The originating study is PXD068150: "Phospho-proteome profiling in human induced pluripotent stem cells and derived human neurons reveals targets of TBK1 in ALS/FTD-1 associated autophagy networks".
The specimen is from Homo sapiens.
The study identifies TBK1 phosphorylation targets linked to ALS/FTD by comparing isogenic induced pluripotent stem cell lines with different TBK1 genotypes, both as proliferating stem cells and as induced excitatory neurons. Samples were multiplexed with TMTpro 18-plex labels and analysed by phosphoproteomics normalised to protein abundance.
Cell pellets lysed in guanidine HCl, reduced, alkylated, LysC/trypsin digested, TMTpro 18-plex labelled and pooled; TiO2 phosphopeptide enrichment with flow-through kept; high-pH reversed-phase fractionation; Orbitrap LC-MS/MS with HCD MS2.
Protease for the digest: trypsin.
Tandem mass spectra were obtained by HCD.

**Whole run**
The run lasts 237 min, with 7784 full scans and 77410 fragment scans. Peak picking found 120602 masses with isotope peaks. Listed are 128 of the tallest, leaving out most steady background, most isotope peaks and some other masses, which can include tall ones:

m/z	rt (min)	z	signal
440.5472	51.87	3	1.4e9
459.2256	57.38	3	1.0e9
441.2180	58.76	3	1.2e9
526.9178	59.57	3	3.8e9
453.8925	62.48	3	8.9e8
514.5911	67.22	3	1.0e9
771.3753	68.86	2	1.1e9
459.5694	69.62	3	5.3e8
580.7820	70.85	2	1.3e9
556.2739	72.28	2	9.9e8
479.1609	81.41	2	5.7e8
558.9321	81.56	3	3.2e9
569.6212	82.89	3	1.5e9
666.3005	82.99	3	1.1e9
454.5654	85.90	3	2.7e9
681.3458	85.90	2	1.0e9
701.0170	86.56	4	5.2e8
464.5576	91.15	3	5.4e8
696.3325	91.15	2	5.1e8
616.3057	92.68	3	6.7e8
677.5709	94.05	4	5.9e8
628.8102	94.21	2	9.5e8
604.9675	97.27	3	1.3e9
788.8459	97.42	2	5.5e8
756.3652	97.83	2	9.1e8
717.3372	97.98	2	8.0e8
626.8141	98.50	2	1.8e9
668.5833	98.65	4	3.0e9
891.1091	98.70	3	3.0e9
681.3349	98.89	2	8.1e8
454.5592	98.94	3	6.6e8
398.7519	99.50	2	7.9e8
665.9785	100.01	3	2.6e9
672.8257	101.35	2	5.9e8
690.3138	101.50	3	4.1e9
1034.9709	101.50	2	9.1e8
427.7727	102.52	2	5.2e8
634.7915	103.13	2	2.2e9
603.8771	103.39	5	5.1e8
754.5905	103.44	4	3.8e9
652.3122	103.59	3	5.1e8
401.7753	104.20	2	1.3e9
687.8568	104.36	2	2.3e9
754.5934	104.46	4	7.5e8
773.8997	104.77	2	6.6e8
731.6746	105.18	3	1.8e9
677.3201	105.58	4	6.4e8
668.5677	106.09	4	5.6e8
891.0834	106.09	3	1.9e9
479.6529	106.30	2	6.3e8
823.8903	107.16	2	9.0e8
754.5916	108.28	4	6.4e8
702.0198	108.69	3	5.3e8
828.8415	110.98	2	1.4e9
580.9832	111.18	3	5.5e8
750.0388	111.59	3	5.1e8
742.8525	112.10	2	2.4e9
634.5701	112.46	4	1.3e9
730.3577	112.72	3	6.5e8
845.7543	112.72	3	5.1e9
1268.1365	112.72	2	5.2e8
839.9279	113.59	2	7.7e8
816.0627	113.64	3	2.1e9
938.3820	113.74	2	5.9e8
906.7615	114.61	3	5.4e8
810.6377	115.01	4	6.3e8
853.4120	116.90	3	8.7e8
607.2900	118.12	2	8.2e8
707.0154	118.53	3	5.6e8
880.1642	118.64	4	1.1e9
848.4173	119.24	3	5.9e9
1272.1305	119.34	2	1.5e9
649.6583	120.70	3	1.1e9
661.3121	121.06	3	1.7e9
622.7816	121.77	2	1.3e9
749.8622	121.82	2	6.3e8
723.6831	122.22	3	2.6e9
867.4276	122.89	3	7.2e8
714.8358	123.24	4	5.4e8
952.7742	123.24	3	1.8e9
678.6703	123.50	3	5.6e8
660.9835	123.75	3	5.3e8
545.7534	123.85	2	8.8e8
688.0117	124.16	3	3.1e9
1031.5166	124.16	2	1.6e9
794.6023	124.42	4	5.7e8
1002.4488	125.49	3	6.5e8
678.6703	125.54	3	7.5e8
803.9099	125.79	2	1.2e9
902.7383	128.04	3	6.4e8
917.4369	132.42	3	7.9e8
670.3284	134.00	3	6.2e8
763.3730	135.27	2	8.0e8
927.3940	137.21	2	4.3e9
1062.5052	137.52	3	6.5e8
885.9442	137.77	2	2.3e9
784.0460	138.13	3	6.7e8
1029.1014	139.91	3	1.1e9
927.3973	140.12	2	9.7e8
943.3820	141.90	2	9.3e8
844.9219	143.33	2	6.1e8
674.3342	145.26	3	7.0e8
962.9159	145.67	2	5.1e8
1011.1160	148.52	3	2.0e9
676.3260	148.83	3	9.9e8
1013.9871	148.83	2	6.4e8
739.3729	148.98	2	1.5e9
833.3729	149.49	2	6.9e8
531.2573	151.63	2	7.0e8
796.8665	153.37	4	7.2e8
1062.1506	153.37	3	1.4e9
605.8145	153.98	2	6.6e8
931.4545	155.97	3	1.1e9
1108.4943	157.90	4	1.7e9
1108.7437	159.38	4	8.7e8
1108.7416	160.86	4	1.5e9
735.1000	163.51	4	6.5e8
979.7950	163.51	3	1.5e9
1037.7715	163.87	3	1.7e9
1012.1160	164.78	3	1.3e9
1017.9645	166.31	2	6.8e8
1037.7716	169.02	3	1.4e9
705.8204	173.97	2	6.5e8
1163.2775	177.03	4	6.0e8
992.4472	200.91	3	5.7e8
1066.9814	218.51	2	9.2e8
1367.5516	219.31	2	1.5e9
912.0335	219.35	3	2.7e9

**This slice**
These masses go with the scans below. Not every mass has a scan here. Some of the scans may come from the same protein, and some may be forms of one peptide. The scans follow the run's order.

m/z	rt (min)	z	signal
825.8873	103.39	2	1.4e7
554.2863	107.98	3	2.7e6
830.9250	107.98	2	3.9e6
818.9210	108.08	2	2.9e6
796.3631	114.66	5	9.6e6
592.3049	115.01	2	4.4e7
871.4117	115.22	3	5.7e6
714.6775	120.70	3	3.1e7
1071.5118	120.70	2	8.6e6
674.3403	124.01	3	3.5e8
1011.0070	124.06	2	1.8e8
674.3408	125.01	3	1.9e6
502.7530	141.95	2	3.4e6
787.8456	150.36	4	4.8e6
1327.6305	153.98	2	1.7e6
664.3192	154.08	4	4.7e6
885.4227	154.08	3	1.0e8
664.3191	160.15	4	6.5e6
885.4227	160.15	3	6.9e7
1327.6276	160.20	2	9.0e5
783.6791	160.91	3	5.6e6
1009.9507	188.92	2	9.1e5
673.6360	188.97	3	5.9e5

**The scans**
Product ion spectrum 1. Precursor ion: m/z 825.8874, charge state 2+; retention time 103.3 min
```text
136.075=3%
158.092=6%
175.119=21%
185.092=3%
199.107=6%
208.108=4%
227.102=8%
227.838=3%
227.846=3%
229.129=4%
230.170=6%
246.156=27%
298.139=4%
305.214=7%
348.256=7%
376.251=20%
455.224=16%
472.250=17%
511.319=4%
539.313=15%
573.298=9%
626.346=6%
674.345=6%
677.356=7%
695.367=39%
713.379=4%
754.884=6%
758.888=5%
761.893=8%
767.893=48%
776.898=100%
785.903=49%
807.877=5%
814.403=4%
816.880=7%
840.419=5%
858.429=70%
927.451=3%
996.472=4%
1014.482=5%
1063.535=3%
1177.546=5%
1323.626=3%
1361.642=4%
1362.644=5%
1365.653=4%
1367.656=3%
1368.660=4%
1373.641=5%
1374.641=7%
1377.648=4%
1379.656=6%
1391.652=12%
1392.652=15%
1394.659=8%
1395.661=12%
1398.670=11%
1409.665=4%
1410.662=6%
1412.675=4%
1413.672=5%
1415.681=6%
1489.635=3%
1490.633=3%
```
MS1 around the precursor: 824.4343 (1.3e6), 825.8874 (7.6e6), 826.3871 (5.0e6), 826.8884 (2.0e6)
Peak annotations: y(1) 175.119, y(2) 246.156, y(4) 472.250, y(5) 573.298, y(6) 674.345, y(8) 858.429, b(1) 376.251, b(2) 539.313, b(3) 626.346, y(1)-NH3 158.092, y(2)-NH3 229.129, y(4)-NH3 455.224, y(8)-H2O 840.419, y(9)-H3PO4 927.451, y(10)-H3PO4 1014.482, y(11)-H3PO4 1177.546, b(4)-H3PO4 695.367, a(1) 348.256, a(2) 511.319, prec-H3PO4²⁺ 776.898, prec-H2O²⁺ 816.880, int. PS 185.092, int. TP 199.107, int. PE 227.102, int. PEA 298.139, Y immonium 136.075, cleaved tag 305.214
Suggested sequence: [TMTpro]-AYSS[Phospho]PSTTPEAR - high, 98%

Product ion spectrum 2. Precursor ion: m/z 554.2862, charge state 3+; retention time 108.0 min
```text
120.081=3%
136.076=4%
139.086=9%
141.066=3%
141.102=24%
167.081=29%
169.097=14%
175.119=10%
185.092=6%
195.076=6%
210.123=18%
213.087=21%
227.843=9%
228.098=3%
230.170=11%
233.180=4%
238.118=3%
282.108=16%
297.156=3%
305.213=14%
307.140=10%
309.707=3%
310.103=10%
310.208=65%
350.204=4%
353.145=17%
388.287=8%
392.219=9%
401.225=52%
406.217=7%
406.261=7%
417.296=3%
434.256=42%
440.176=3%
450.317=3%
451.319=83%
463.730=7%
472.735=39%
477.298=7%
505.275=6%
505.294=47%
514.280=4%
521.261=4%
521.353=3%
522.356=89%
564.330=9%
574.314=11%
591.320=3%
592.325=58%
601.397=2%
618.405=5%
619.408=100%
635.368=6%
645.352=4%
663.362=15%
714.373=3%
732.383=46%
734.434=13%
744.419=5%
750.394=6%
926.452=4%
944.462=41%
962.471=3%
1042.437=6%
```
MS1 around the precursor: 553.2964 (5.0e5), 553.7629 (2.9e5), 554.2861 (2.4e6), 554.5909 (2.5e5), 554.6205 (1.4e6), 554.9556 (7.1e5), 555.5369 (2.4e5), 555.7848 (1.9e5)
Peak annotations: y(1) 451.319, y(2) 522.356, y(3) 619.408, y(3)²⁺ 310.208, y(4) 734.434, b(1) 434.256, b(2) 505.294, b(3) 592.325, b(4) 663.362, b(7) 1042.437, y(3)-H2O 601.397, b(3)-H2O 574.314, b(4)-H2O 645.352, b(5)-H3PO4 732.383, b(7)-H3PO4 944.462, a(1) 406.261, a(2) 477.298, a(3) 564.330, a(4) 635.368, int. PA-CO 141.102, int. PA 169.097, int. PD-CO 185.092, int. PD 213.087, cleaved tag 305.213
Suggested sequence: [TMTpro]-EASAS[Phospho]PDPAK[TMTpro] - high, 99%

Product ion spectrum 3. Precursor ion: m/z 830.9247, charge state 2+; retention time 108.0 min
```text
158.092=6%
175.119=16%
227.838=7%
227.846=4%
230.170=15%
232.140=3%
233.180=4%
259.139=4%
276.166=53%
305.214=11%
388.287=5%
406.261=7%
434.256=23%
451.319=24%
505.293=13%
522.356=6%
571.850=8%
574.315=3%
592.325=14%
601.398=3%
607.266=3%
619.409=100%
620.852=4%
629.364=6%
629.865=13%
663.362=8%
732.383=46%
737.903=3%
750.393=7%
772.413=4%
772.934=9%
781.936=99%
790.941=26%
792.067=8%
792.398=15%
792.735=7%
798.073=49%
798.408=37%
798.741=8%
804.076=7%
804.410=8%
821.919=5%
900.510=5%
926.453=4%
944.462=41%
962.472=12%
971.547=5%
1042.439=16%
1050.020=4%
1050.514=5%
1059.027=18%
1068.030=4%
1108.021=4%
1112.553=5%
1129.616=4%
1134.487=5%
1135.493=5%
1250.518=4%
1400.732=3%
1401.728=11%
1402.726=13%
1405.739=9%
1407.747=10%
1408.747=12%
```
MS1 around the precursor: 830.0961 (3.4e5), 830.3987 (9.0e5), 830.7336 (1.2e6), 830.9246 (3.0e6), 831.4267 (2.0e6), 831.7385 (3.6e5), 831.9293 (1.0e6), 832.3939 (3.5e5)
Same neutral mass as scan 2, in a different charge state and at about the same time. Recurring here: that scan's b(1), b(2), b(3), b(4), b(7), y(1), y(2) and y(3).
Peak annotations: y(1) 451.319, y(2) 522.356, y(3) 619.409, b(1) 434.256, b(2) 505.293, b(3) 592.325, b(4) 663.362, b(7) 1042.439, y(3)-H2O 601.398, y(6)-H3PO4 900.510, y(7)-H3PO4 971.547, y(9)-H3PO4 1129.616, b(3)-H2O 574.315, b(5)-H3PO4 732.383, b(7)-H3PO4 944.462, b(9)-H3PO4 1112.553, a(1) 406.261, prec-H3PO4²⁺ 781.936, prec-H2O²⁺ 821.919, cleaved tag 305.214
Suggested sequence: [TMTpro]-EASAS[Phospho]PDPAK[TMTpro] - high, 99%

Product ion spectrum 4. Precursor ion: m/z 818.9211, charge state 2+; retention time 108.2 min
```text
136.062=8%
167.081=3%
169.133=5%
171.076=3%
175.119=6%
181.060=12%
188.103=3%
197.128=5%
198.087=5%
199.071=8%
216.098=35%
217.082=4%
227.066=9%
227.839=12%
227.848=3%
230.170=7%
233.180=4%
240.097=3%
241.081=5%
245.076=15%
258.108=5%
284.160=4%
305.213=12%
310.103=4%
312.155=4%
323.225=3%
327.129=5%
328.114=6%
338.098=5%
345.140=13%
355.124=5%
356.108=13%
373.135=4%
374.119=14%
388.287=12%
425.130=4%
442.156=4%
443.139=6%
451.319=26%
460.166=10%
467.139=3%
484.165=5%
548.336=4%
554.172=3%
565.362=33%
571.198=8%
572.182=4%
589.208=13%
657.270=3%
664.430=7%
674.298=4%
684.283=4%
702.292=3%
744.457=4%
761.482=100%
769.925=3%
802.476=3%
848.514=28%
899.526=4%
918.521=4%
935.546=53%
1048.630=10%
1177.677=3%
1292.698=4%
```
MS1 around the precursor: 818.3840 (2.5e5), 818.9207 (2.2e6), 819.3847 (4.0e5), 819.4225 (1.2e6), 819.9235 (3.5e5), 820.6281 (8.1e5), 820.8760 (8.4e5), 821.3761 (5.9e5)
Peak annotations: y(1) 451.319, y(2) 565.362, y(3) 664.430, y(4) 761.482, y(5) 848.514, y(6) 935.546, y(7) 1048.630, y(8) 1177.677, y(9) 1292.698, b(2) 216.098, b(3) 345.140, b(4) 460.166, b(5) 589.208, b(6) 702.292, y(2)-NH3 548.336, y(4)-NH3 744.457, y(6)-NH3 918.521, b(2)-H2O 198.087, b(2)-NH3 199.071, b(3)-H2O 327.129, b(3)-NH3 328.114, b(4)-H2O 442.156, b(4)-NH3 443.139, b(5)-H2O 571.198, b(5)-NH3 572.182, b(6)-H2O 684.283, a(2) 188.103, a(6) 674.298, int. PV-CO 169.133, int. PV 197.128, int. ED-CO 217.082, int. ED-H2O 227.066, int. QE-H2O 240.097, int. ED 245.076, int. QE 258.108, int. SPV 284.160, int. QED-H2O 355.124, int. EDE-H2O 356.108, int. QED 373.135, int. EDE 374.119, cleaved tag 305.213
Suggested sequence: SQEDEISSPVNK[TMTpro] - high, 99%

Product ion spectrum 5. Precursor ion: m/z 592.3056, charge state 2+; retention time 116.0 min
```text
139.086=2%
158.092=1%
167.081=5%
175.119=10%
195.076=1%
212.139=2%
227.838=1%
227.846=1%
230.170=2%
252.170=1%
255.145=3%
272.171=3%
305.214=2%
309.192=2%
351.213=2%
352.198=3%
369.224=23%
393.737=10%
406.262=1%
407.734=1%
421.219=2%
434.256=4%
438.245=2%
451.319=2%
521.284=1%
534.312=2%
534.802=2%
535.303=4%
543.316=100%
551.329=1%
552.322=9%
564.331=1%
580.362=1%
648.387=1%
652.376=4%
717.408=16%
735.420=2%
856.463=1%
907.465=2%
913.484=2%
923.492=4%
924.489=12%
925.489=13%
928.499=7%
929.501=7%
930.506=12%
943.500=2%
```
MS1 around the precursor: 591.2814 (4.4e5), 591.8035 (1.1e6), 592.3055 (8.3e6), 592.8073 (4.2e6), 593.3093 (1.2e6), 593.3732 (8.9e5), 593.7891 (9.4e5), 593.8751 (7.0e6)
Peak annotations: y(1) 175.119, y(2) 272.171, y(3) 369.224, b(1) 434.256, b(2) 535.303, b(3) 648.387, y(1)-NH3 158.092, y(2)-NH3 255.145, y(3)-H2O 351.213, y(3)-NH3 352.198, y(4)-H3PO4 438.245, y(5)-H3PO4 551.329, y(6)-H3PO4 652.376, b(4)-H3PO4 717.408, a(1) 406.262, prec-H3PO4²⁺ 543.316, cleaved tag 305.214
Suggested sequence: [TMTpro]-ETLS[Phospho]PPR - high, 99%

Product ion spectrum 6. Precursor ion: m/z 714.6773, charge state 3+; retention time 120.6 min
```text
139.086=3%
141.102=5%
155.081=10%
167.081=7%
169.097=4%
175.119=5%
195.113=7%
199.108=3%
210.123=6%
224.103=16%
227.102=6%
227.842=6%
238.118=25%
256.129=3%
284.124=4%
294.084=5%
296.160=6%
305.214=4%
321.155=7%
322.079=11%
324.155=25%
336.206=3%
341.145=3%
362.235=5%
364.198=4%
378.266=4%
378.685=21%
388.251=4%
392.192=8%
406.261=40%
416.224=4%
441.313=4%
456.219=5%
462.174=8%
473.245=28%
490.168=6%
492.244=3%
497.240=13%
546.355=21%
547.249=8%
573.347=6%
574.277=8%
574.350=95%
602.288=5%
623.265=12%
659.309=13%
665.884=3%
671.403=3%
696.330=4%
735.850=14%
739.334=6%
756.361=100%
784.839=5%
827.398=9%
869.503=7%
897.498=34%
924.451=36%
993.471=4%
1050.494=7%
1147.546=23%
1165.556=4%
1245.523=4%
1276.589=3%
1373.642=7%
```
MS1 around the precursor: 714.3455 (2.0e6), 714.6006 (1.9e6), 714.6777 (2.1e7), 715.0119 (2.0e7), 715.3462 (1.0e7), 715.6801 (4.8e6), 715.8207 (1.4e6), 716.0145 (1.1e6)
Peak annotations: y(1) 175.119, y(4) 416.224, y(5) 473.245, y(6) 602.288, y(7) 659.309, y(8) 756.361, y(8)²⁺ 378.685, y(9) 827.398, y(10) 924.451, y(13) 1245.523, y(13)²⁺ 623.265, y(16)²⁺ 784.839, b(1) 406.261, b(3) 574.350, b(4) 671.403, b(6) 897.498, y(5)-NH3 456.219, y(7)-H2O²⁺ 321.155, y(8)-NH3 739.334, y(11)-H3PO4 993.471, y(11)-H3PO4²⁺ 497.240, y(12)-H3PO4 1050.494, y(13)-H3PO4 1147.546, y(13)-H3PO4²⁺ 574.277, y(14)-H3PO4 1276.589, y(15)-H3PO4 1373.642, y(16)-H3PO4²⁺ 735.850, a(1) 378.266, a(3) 546.355, a(6) 869.503, int. PA-CO 141.102, int. PG 155.081, int. PA 169.097, int. PP 195.113, int. PE-CO 199.108, int. PE 227.102, int. EPG 284.124, int. PGS[Phospho] 322.079, int. PPE 324.155, int. PGEG 341.145, int. PGS[Phospho]PA 490.168, int. PAPPE 492.244, cleaved tag 305.214
Suggested sequence: [TMTpro]-TPAPPEPGS[Phospho]PAPGEGPSGR - high, 99%

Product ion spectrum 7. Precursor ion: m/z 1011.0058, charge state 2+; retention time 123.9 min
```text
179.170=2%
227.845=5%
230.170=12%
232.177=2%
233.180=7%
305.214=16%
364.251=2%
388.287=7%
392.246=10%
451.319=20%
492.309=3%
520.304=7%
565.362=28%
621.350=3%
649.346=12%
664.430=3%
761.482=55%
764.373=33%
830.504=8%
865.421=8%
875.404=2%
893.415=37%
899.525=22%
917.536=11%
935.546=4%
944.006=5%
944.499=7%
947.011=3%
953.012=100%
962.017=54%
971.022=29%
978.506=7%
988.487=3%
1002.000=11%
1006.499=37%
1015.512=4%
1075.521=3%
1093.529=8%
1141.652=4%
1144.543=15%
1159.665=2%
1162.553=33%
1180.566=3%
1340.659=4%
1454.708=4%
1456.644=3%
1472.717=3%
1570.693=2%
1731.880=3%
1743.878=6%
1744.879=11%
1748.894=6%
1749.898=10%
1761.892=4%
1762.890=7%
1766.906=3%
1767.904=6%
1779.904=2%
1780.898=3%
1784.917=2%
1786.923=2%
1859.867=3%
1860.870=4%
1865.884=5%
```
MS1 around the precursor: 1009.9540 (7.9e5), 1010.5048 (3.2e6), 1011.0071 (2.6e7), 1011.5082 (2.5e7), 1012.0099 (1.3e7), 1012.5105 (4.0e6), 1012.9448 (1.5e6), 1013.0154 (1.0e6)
Against scan 4, this peptide measures about 384.17 Da heavier. The peaks in common include that scan's y(1), y(2), y(3) and y(4).
Peak annotations: y(1) 451.319, y(2) 565.362, y(3) 664.430, y(4) 761.482, y(6) 1015.512, b(1) 392.246, b(2) 520.304, b(3) 649.346, b(4) 764.373, b(5) 893.415, b(6) 1006.499, b(7) 1093.529, b(10) 1456.644, b(11) 1570.693, y(5)-H3PO4 830.504, y(6)-H3PO4 917.536, y(8)-H3PO4 1159.665, b(5)-H2O 875.404, b(6)-H2O 988.487, b(7)-H2O 1075.521, b(8)-H3PO4 1162.553, b(11)-H3PO4 1472.717, a(1) 364.251, a(2) 492.309, a(3) 621.350, a(5) 865.421, a(6) 978.506, prec-H3PO4²⁺ 962.017, prec-H2O²⁺ 1002.000, cleaved tag 305.214
Suggested sequence: [TMTpro]-SQEDEISS[Phospho]PVNK[TMTpro] - high, 99%

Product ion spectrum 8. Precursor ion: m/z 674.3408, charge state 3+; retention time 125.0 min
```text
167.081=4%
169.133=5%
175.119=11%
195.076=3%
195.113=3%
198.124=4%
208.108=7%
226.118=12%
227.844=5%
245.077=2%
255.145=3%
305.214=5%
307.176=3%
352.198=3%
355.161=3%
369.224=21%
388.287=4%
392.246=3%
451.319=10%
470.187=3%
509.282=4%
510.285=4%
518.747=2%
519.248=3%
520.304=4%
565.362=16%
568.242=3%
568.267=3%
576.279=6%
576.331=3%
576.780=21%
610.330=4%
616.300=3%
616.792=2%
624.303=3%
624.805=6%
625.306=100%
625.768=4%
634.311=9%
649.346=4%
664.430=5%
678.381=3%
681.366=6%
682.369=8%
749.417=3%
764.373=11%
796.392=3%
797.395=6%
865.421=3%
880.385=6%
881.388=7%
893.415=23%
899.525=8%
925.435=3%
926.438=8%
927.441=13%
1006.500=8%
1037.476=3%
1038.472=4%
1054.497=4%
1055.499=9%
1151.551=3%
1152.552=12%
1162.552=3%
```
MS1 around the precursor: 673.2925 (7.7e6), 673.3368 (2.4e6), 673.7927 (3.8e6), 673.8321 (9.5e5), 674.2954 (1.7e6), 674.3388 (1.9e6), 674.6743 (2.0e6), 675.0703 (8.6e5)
Same neutral mass as scan 7, at another charge. Shared peaks include scan 7's b(2), b(3), b(4), b(5), b(6), y(1), y(2) and y(3).
Peak annotations: y(1) 451.319, y(2) 565.362, y(3) 664.430, b(1) 392.246, b(2) 520.304, b(3) 649.346, b(4) 764.373, b(5) 893.415, b(6) 1006.500, b(8)-H3PO4 1162.552, a(5) 865.421, cleaved tag 305.214
Suggested sequence: [TMTpro]-SQEDEISS[Phospho]PVNK[TMTpro] - medium, 80%; or [TMTpro]-SQEDEIS[Phospho]SPVNK[TMTpro] - very low, 20%
Same sequence; the site is what is uncertain.

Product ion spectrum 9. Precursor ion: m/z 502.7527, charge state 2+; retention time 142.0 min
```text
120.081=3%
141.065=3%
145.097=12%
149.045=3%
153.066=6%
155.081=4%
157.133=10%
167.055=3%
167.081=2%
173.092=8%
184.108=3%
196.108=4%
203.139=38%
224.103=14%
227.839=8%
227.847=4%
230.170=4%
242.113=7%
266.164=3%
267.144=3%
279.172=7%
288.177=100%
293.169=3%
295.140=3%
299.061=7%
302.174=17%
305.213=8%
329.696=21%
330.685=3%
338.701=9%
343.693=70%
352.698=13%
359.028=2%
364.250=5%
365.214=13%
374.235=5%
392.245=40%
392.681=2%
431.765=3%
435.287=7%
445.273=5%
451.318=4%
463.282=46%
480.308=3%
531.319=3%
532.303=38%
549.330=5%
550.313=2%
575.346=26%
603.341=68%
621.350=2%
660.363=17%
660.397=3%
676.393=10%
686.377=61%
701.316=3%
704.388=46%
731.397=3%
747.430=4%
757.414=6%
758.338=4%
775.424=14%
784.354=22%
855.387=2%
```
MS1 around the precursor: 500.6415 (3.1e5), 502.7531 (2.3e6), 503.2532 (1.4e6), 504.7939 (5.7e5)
Peak annotations: y(2) 203.139, b(1) 392.245, b(2) 463.282, b(4) 701.316, b(2)-H2O 445.273, b(3)-H3PO4 532.303, b(4)-H3PO4 603.341, b(5)-H3PO4 704.388, b(5)-H2O 784.354, b(6)-H3PO4 775.424, b(6)-H2O 855.387, a(1) 364.250, a(2) 435.287, cleaved tag 305.213
Suggested sequence: [TMTpro]-SAS[Phospho]ATAL - fairly high, 95%; or [TMTpro]-SASAT[Phospho]AL - very low, 5%
Same sequence; the site is what is uncertain.

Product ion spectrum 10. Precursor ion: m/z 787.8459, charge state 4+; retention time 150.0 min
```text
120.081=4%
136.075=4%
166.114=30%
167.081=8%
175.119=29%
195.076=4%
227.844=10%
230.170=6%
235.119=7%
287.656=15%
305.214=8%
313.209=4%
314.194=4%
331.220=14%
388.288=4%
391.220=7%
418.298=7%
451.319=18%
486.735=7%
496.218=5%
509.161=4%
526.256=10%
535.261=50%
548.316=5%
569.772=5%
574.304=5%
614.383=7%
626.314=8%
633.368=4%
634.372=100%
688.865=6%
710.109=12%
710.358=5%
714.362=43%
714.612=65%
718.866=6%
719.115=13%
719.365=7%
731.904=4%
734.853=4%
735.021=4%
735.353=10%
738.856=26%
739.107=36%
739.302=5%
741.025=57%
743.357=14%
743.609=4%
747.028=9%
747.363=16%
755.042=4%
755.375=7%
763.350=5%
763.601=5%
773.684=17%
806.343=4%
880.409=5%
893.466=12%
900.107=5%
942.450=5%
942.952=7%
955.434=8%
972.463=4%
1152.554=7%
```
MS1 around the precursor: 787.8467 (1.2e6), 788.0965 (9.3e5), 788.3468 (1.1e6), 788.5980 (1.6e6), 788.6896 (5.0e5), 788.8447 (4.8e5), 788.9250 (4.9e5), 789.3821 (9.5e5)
Peak annotations: y(1) 175.119, y(2) 331.220, y(2)²⁺ 166.114, y(4) 574.304, y(4)²⁺ 287.656, y(7) 972.463, y(7)²⁺ 486.735, y(8)²⁺ 535.261, b(1) 418.298, b(3) 634.372, b(7)²⁺ 548.316, y(2)-H2O 313.209, y(2)-NH3 314.194, y(7)-NH3 955.434, y(8)-H2O²⁺ 526.256, y(9)-H3PO4²⁺ 569.772, y(10)-H3PO4²⁺ 626.314, b(10)-H3PO4²⁺ 688.865, prec-H3PO4⁴⁺ 763.350, int. PHR 391.220, int. PPWD 496.218, int. PPWDQD 739.302, cleaved tag 305.214, prec-H3PO4⁴⁺ M+1 763.601
Suggested sequence: [TMTpro]-LTDPHRAPS[Phospho]DTGS[Phospho]LS[Phospho]PPWDQDRR - medium, 75%; or [TMTpro]-LTDPHRAPS[Phospho]DT[Phospho]GSLS[Phospho]PPWDQDRR - very low, 20%
Same sequence; the site is what is uncertain.

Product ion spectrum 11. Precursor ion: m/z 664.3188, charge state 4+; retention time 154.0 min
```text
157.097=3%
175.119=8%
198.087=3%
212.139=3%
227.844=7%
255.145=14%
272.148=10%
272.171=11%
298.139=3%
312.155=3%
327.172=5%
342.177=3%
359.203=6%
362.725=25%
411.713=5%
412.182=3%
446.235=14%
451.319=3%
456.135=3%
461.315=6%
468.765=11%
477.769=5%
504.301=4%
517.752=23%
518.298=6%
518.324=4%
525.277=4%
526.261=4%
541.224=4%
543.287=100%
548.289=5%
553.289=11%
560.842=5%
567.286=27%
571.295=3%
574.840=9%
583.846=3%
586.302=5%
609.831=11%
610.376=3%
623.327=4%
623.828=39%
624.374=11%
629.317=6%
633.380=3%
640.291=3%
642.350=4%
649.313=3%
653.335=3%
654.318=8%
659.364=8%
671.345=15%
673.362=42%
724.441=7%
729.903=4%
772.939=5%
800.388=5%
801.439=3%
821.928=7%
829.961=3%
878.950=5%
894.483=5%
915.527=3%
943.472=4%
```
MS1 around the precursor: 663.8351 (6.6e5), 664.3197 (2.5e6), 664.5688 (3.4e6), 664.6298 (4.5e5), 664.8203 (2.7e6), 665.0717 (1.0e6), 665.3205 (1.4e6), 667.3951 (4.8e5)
Peak annotations: y(1) 175.119, y(2) 272.171, y(3) 359.203, y(4) 446.235, y(5) 543.287, y(5)²⁺ 272.148, y(6) 671.345, y(7) 800.388, b(1) 461.315, b(4)²⁺ 411.713, b(6)²⁺ 517.752, b(7)²⁺ 567.286, b(8)²⁺ 623.828, b(9)²⁺ 673.362, b(10)²⁺ 729.903, y(2)-NH3 255.145, y(3)-NH3 342.177, y(5)-H2O 525.277, y(5)-NH3 526.261, y(6)-H2O 653.335, y(6)-NH3 654.318, y(6)-H2O²⁺ 327.172, b(4)-H3PO4 724.441, b(4)-H3PO4²⁺ 362.725, b(6)-H3PO4²⁺ 468.765, b(7)-H3PO4²⁺ 518.298, b(8)-H3PO4²⁺ 574.840, b(9)-H3PO4²⁺ 624.374, b(12)-H3PO4²⁺ 821.928, b(13)-H3PO4²⁺ 878.950, b(14)-H3PO4²⁺ 943.472, int. PDV 312.155
Suggested sequence: [TMTpro]-RPPS[Phospho]PDVIVLS[Phospho]DNEQPSSPR - high, 99%

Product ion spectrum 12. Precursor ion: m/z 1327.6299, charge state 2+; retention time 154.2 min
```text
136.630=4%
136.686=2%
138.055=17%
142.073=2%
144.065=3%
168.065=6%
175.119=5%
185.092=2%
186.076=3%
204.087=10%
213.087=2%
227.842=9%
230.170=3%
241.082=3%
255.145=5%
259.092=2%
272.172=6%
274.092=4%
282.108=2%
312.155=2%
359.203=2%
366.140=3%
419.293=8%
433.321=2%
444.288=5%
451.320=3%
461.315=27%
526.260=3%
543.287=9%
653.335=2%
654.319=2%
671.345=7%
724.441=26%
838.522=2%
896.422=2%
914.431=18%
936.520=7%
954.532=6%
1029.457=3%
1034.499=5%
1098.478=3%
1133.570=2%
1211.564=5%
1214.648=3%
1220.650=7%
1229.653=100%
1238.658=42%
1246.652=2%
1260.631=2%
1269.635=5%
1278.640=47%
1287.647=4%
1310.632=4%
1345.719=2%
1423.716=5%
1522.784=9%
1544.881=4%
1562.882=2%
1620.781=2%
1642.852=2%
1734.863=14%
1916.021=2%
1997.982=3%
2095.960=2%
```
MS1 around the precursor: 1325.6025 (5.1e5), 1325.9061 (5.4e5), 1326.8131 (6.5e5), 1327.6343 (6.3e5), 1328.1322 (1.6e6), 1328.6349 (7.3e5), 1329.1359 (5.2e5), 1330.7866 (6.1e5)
The same neutral mass as scan 11, at another charge and at about the same time. The peaks in common include that scan's b(1), y(1), y(2), y(3), y(5) and y(6).
Peak annotations: y(1) 175.119, y(2) 272.172, y(3) 359.203, y(5) 543.287, y(6) 671.345, y(8) 914.431, y(9) 1029.457, b(1) 461.315, b(6) 1034.499, b(7) 1133.570, b(8) 1246.652, b(9) 1345.719, y(2)-NH3 255.145, y(5)-NH3 526.260, y(6)-H2O 653.335, y(6)-NH3 654.319, y(8)-H2O 896.422, y(10)-H3PO4 1098.478, y(11)-H3PO4 1211.564, y(12)-H3PO4 1310.632, y(13)-H3PO4 1423.716, y(14)-H3PO4 1522.784, y(16)-H3PO4 1734.863, y(19)-H3PO4 2095.960, b(4)-H3PO4 724.441, b(6)-H3PO4 936.520, b(12)-H3PO4 1642.852, a(1) 433.321, prec-H3PO4²⁺ 1278.640, int. PS 185.092, int. PD 213.087, int. PDV 312.155
Suggested sequence: [TMTpro]-RPPS[Phospho]PDVIVLS[Phospho]DNEQPSSPR - high, 99%

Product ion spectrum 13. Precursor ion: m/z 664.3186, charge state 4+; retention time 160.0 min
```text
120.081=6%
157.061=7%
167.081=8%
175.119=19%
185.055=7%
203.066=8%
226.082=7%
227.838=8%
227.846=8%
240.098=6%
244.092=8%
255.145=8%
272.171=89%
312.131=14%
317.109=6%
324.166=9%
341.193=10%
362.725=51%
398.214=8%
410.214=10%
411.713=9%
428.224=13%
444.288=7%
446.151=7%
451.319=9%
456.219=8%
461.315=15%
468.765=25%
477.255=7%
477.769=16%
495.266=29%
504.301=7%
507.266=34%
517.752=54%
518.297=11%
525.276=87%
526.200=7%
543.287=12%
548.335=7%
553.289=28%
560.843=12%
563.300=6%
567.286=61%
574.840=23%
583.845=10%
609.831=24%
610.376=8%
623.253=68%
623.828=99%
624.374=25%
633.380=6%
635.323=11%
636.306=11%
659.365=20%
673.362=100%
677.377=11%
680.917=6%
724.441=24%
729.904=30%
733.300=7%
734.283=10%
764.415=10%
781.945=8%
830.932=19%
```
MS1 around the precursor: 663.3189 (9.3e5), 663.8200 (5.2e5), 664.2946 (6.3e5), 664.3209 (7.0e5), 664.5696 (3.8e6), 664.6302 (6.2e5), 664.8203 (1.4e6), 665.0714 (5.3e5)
Same neutral mass as scan 12, in a different charge state, but 6 min later. A modification may sit on another residue here, which would move the fragments between the two sites. Recurring here: that scan's b(1), y(1) and y(2).
Peak annotations: y(1) 175.119, y(2) 272.171, y(4) 526.200, y(5) 623.253, y(5)²⁺ 312.131, b(1) 461.315, b(4)²⁺ 411.713, b(6)²⁺ 517.752, b(7)²⁺ 567.286, b(8)²⁺ 623.828, b(9)²⁺ 673.362, b(10)²⁺ 729.904, b(12)²⁺ 830.932, y(2)-NH3 255.145, y(3)-H3PO4 341.193, y(4)-H3PO4 428.224, y(5)-H3PO4 525.276, y(6)-H2O 733.300, y(6)-NH3 734.283, b(4)-H3PO4 724.441, b(4)-H3PO4²⁺ 362.725, b(6)-H3PO4²⁺ 468.765, b(7)-H3PO4²⁺ 518.297, b(8)-H3PO4²⁺ 574.840, b(9)-H3PO4²⁺ 624.374, b(10)-H3PO4²⁺ 680.917, b(11)-H2O²⁺ 764.415, b(12)-H3PO4²⁺ 781.945, int. SD-H2O 185.055, int. SD 203.066, int. NE-H2O 226.082, int. NE 244.092, int. SDN 317.109, int. SDNE 446.151
Suggested sequence: [TMTpro]-RPPS[Phospho]PDVIVLSDNEQPSS[Phospho]PR - high, 98%

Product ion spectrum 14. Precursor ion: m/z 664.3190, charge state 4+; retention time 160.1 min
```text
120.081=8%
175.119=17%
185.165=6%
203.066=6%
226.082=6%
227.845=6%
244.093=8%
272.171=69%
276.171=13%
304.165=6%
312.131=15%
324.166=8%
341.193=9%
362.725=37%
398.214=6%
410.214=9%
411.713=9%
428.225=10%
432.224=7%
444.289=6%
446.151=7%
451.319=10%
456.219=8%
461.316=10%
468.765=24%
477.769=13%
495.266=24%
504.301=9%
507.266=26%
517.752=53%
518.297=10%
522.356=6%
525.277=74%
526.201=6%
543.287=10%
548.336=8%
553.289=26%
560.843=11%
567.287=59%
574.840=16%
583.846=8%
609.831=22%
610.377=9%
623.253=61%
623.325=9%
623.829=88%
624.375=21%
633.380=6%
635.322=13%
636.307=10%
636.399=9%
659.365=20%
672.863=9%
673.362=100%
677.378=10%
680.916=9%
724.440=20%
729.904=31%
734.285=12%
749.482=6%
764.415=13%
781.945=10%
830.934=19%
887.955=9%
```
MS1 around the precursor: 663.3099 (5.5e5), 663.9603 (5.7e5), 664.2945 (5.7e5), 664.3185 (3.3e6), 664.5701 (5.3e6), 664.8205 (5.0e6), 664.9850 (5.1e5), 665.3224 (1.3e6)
The same precursor as scan 11, but 6 min later. A modification may sit on another residue here, which would move the fragments between the two sites. Shared peaks include that scan's b(4)²⁺, b(6)²⁺, b(7)²⁺, b(8)²⁺, b(9)²⁺, b(10)²⁺, y(1) and y(2).
Peak annotations: y(1) 175.119, y(2) 272.171, y(4) 526.201, y(5) 623.253, y(5)²⁺ 312.131, b(1) 461.316, b(4)²⁺ 411.713, b(6)²⁺ 517.752, b(7)²⁺ 567.287, b(8)²⁺ 623.829, b(9)²⁺ 673.362, b(10)²⁺ 729.904, b(12)²⁺ 830.934, b(13)²⁺ 887.955, y(3)-H3PO4 341.193, y(4)-H3PO4 428.225, y(5)-H3PO4 525.277, y(6)-NH3 734.285, b(4)-H3PO4 724.440, b(4)-H3PO4²⁺ 362.725, b(6)-H3PO4²⁺ 468.765, b(7)-H3PO4²⁺ 518.297, b(8)-H3PO4²⁺ 574.840, b(9)-H3PO4²⁺ 624.375, b(10)-H3PO4²⁺ 680.916, b(11)-H2O²⁺ 764.415, b(12)-H3PO4²⁺ 781.945, int. SD 203.066, int. NE-H2O 226.082, int. NE 244.093, int. SDNE 446.151
Suggested sequence: [TMTpro]-RPPS[Phospho]PDVIVLSDNEQPSS[Phospho]PR - high, 98%

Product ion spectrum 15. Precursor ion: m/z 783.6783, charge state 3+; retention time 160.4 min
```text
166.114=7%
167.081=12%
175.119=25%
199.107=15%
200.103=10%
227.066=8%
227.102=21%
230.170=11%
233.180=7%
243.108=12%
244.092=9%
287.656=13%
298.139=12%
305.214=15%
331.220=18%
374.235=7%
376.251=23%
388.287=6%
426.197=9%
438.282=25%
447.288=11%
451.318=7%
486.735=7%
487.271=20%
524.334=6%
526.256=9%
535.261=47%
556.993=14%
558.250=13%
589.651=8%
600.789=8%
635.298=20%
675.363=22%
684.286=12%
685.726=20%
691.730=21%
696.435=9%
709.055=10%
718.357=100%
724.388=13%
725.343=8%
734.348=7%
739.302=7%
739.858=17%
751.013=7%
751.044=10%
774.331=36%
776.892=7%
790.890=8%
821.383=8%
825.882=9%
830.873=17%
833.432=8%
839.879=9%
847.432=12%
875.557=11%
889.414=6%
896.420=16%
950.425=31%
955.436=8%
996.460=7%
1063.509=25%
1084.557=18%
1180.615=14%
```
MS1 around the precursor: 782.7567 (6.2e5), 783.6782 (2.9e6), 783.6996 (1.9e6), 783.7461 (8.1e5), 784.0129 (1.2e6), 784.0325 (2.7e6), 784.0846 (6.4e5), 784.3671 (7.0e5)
Peak annotations: y(1) 175.119, y(2) 331.220, y(2)²⁺ 166.114, y(4)²⁺ 287.656, y(7)²⁺ 486.735, y(8)²⁺ 535.261, b(1) 376.251, b(4) 675.363, b(6) 833.432, y(7)-NH3 955.436, y(8)-H2O²⁺ 526.256, prec-H3PO4³⁺ 751.013, int. PPWDQD 739.302, cleaved tag 305.214
Suggested sequence: [TMTpro]-APSDTGS[Phospho]LS[Phospho]PPWDQDRR - medium, 80%; or [TMTpro]-APSDT[Phospho]GSLS[Phospho]PPWDQDRR - very low, 10%
Same sequence; the site is what is uncertain.

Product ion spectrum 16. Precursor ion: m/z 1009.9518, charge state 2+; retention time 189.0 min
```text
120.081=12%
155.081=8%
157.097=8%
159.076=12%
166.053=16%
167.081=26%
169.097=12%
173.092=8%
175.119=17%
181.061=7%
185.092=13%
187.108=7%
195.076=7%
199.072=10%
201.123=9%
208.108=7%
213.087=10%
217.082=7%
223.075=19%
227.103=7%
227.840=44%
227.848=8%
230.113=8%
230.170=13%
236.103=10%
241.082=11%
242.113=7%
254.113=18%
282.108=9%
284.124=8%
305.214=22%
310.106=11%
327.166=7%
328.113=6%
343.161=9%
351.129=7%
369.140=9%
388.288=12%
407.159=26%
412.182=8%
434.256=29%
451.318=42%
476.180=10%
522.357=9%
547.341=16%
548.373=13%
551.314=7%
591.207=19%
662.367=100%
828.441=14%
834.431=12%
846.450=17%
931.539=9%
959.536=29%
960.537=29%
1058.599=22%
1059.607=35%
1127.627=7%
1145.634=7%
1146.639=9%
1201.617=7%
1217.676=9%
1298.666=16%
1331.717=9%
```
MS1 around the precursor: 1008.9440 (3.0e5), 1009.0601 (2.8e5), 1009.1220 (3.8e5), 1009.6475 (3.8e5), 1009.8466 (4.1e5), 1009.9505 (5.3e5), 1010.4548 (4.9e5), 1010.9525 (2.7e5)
Peak annotations: y(1) 166.053, y(2) 223.075, y(3) 310.106, y(4) 407.159, b(1) 434.256, b(2) 547.341, b(3) 662.367, b(5) 846.450, b(6) 959.536, b(7) 1058.599, b(8) 1145.634, y(2)-CH4SO 159.076, y(4)-CH4SO 343.161, y(5)-H3PO4 476.180, y(6)-H3PO4 591.207, b(5)-H2O 828.441, b(8)-H2O 1127.627, a(6) 931.539, int. PSG 242.113, cleaved tag 305.214, b(6) M+1 960.537, b(8) M+1 1146.639
Suggested sequence: [TMTpro]-ELDPSLVSANDS[Phospho]PSGM[Oxidation] - high, 99%

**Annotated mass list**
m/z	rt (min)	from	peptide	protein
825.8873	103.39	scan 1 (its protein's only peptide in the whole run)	[TMTpro]-AYSS[Phospho]PSTTPEAR	SAMD4A (rests on one peptide)
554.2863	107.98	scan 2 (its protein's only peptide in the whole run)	[TMTpro]-EASAS[Phospho]PDPAK[TMTpro]	ZBTB40 (rests on one peptide)
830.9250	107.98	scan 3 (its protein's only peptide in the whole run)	[TMTpro]-EASAS[Phospho]PDPAK[TMTpro]	ZBTB40 (rests on one peptide)
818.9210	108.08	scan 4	SQEDEISSPVNK[TMTpro]	RIF1
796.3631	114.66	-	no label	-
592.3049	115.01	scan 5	[TMTpro]-ETLS[Phospho]PPR	TFPT
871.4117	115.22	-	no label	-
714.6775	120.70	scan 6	[TMTpro]-TPAPPEPGS[Phospho]PAPGEGPSGR	TFPT
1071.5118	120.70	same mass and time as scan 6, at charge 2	[TMTpro]-TPAPPEPGS[Phospho]PAPGEGPSGR	TFPT
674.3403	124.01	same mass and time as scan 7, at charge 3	[TMTpro]-SQEDEISS[Phospho]PVNK[TMTpro]	RIF1
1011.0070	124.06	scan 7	[TMTpro]-SQEDEISS[Phospho]PVNK[TMTpro]	RIF1
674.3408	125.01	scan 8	[TMTpro]-SQEDEISS[Phospho]PVNK[TMTpro] (site uncertain)	RIF1
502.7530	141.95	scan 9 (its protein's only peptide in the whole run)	[TMTpro]-SAS[Phospho]ATAL (site uncertain)	GATAD2A (or a close relative) (rests on one peptide)
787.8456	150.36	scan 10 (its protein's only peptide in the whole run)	[TMTpro]-LTDPHRAPS[Phospho]DTGS[Phospho]LS[Phospho]PPWDQDRR (site uncertain)	MIA2 (rests on one peptide)
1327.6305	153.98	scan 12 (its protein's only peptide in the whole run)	[TMTpro]-RPPS[Phospho]PDVIVLS[Phospho]DNEQPSSPR	GATAD2A (rests on one peptide)
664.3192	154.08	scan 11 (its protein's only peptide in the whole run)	[TMTpro]-RPPS[Phospho]PDVIVLS[Phospho]DNEQPSSPR	GATAD2A (rests on one peptide)
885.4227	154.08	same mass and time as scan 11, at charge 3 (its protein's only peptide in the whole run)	[TMTpro]-RPPS[Phospho]PDVIVLS[Phospho]DNEQPSSPR	GATAD2A (rests on one peptide)
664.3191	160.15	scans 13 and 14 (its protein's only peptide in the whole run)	[TMTpro]-RPPS[Phospho]PDVIVLSDNEQPSS[Phospho]PR	GATAD2A (rests on one peptide)
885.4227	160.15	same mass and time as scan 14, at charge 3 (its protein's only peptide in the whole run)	[TMTpro]-RPPS[Phospho]PDVIVLSDNEQPSS[Phospho]PR	GATAD2A (rests on one peptide)
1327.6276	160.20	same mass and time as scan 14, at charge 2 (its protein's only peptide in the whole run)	[TMTpro]-RPPS[Phospho]PDVIVLSDNEQPSS[Phospho]PR	GATAD2A (rests on one peptide)
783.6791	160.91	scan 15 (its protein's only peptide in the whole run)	[TMTpro]-APSDTGS[Phospho]LS[Phospho]PPWDQDRR (site uncertain)	MIA2 (rests on one peptide)
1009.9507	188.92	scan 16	[TMTpro]-ELDPSLVSANDS[Phospho]PSGM[Oxidation]	RIF1
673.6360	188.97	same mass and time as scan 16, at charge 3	[TMTpro]-ELDPSLVSANDS[Phospho]PSGM[Oxidation]	RIF1

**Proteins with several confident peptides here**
- Scans 4, 7, 8 and 16: 2 peptides of Telomere-associated protein RIF1 (RIF1, Q5UIP0). These scans cover residues 2150-2165 and 2189-2200 of its 2472 residues.
- Scans 5 and 6: 2 peptides of TCF3 fusion partner (TFPT, P0C1Z6). These scans cover residues 164-170 and 172-190 of its 253 residues.
- Scans 9, 11, 12, 13 and 14: 2 peptides of Transcriptional repressor p66-alpha (GATAD2A, Q86YP4). These scans cover residues 97-116 and 554-560 of its 633 residues. 1 of the peptides could also come from a close relative.
- Scans 10 and 15: 2 peptides of Melanoma inhibitory activity protein 2 (MIA2, Q96PC5). These scans cover residues 1190-1212 of its 1412 residues.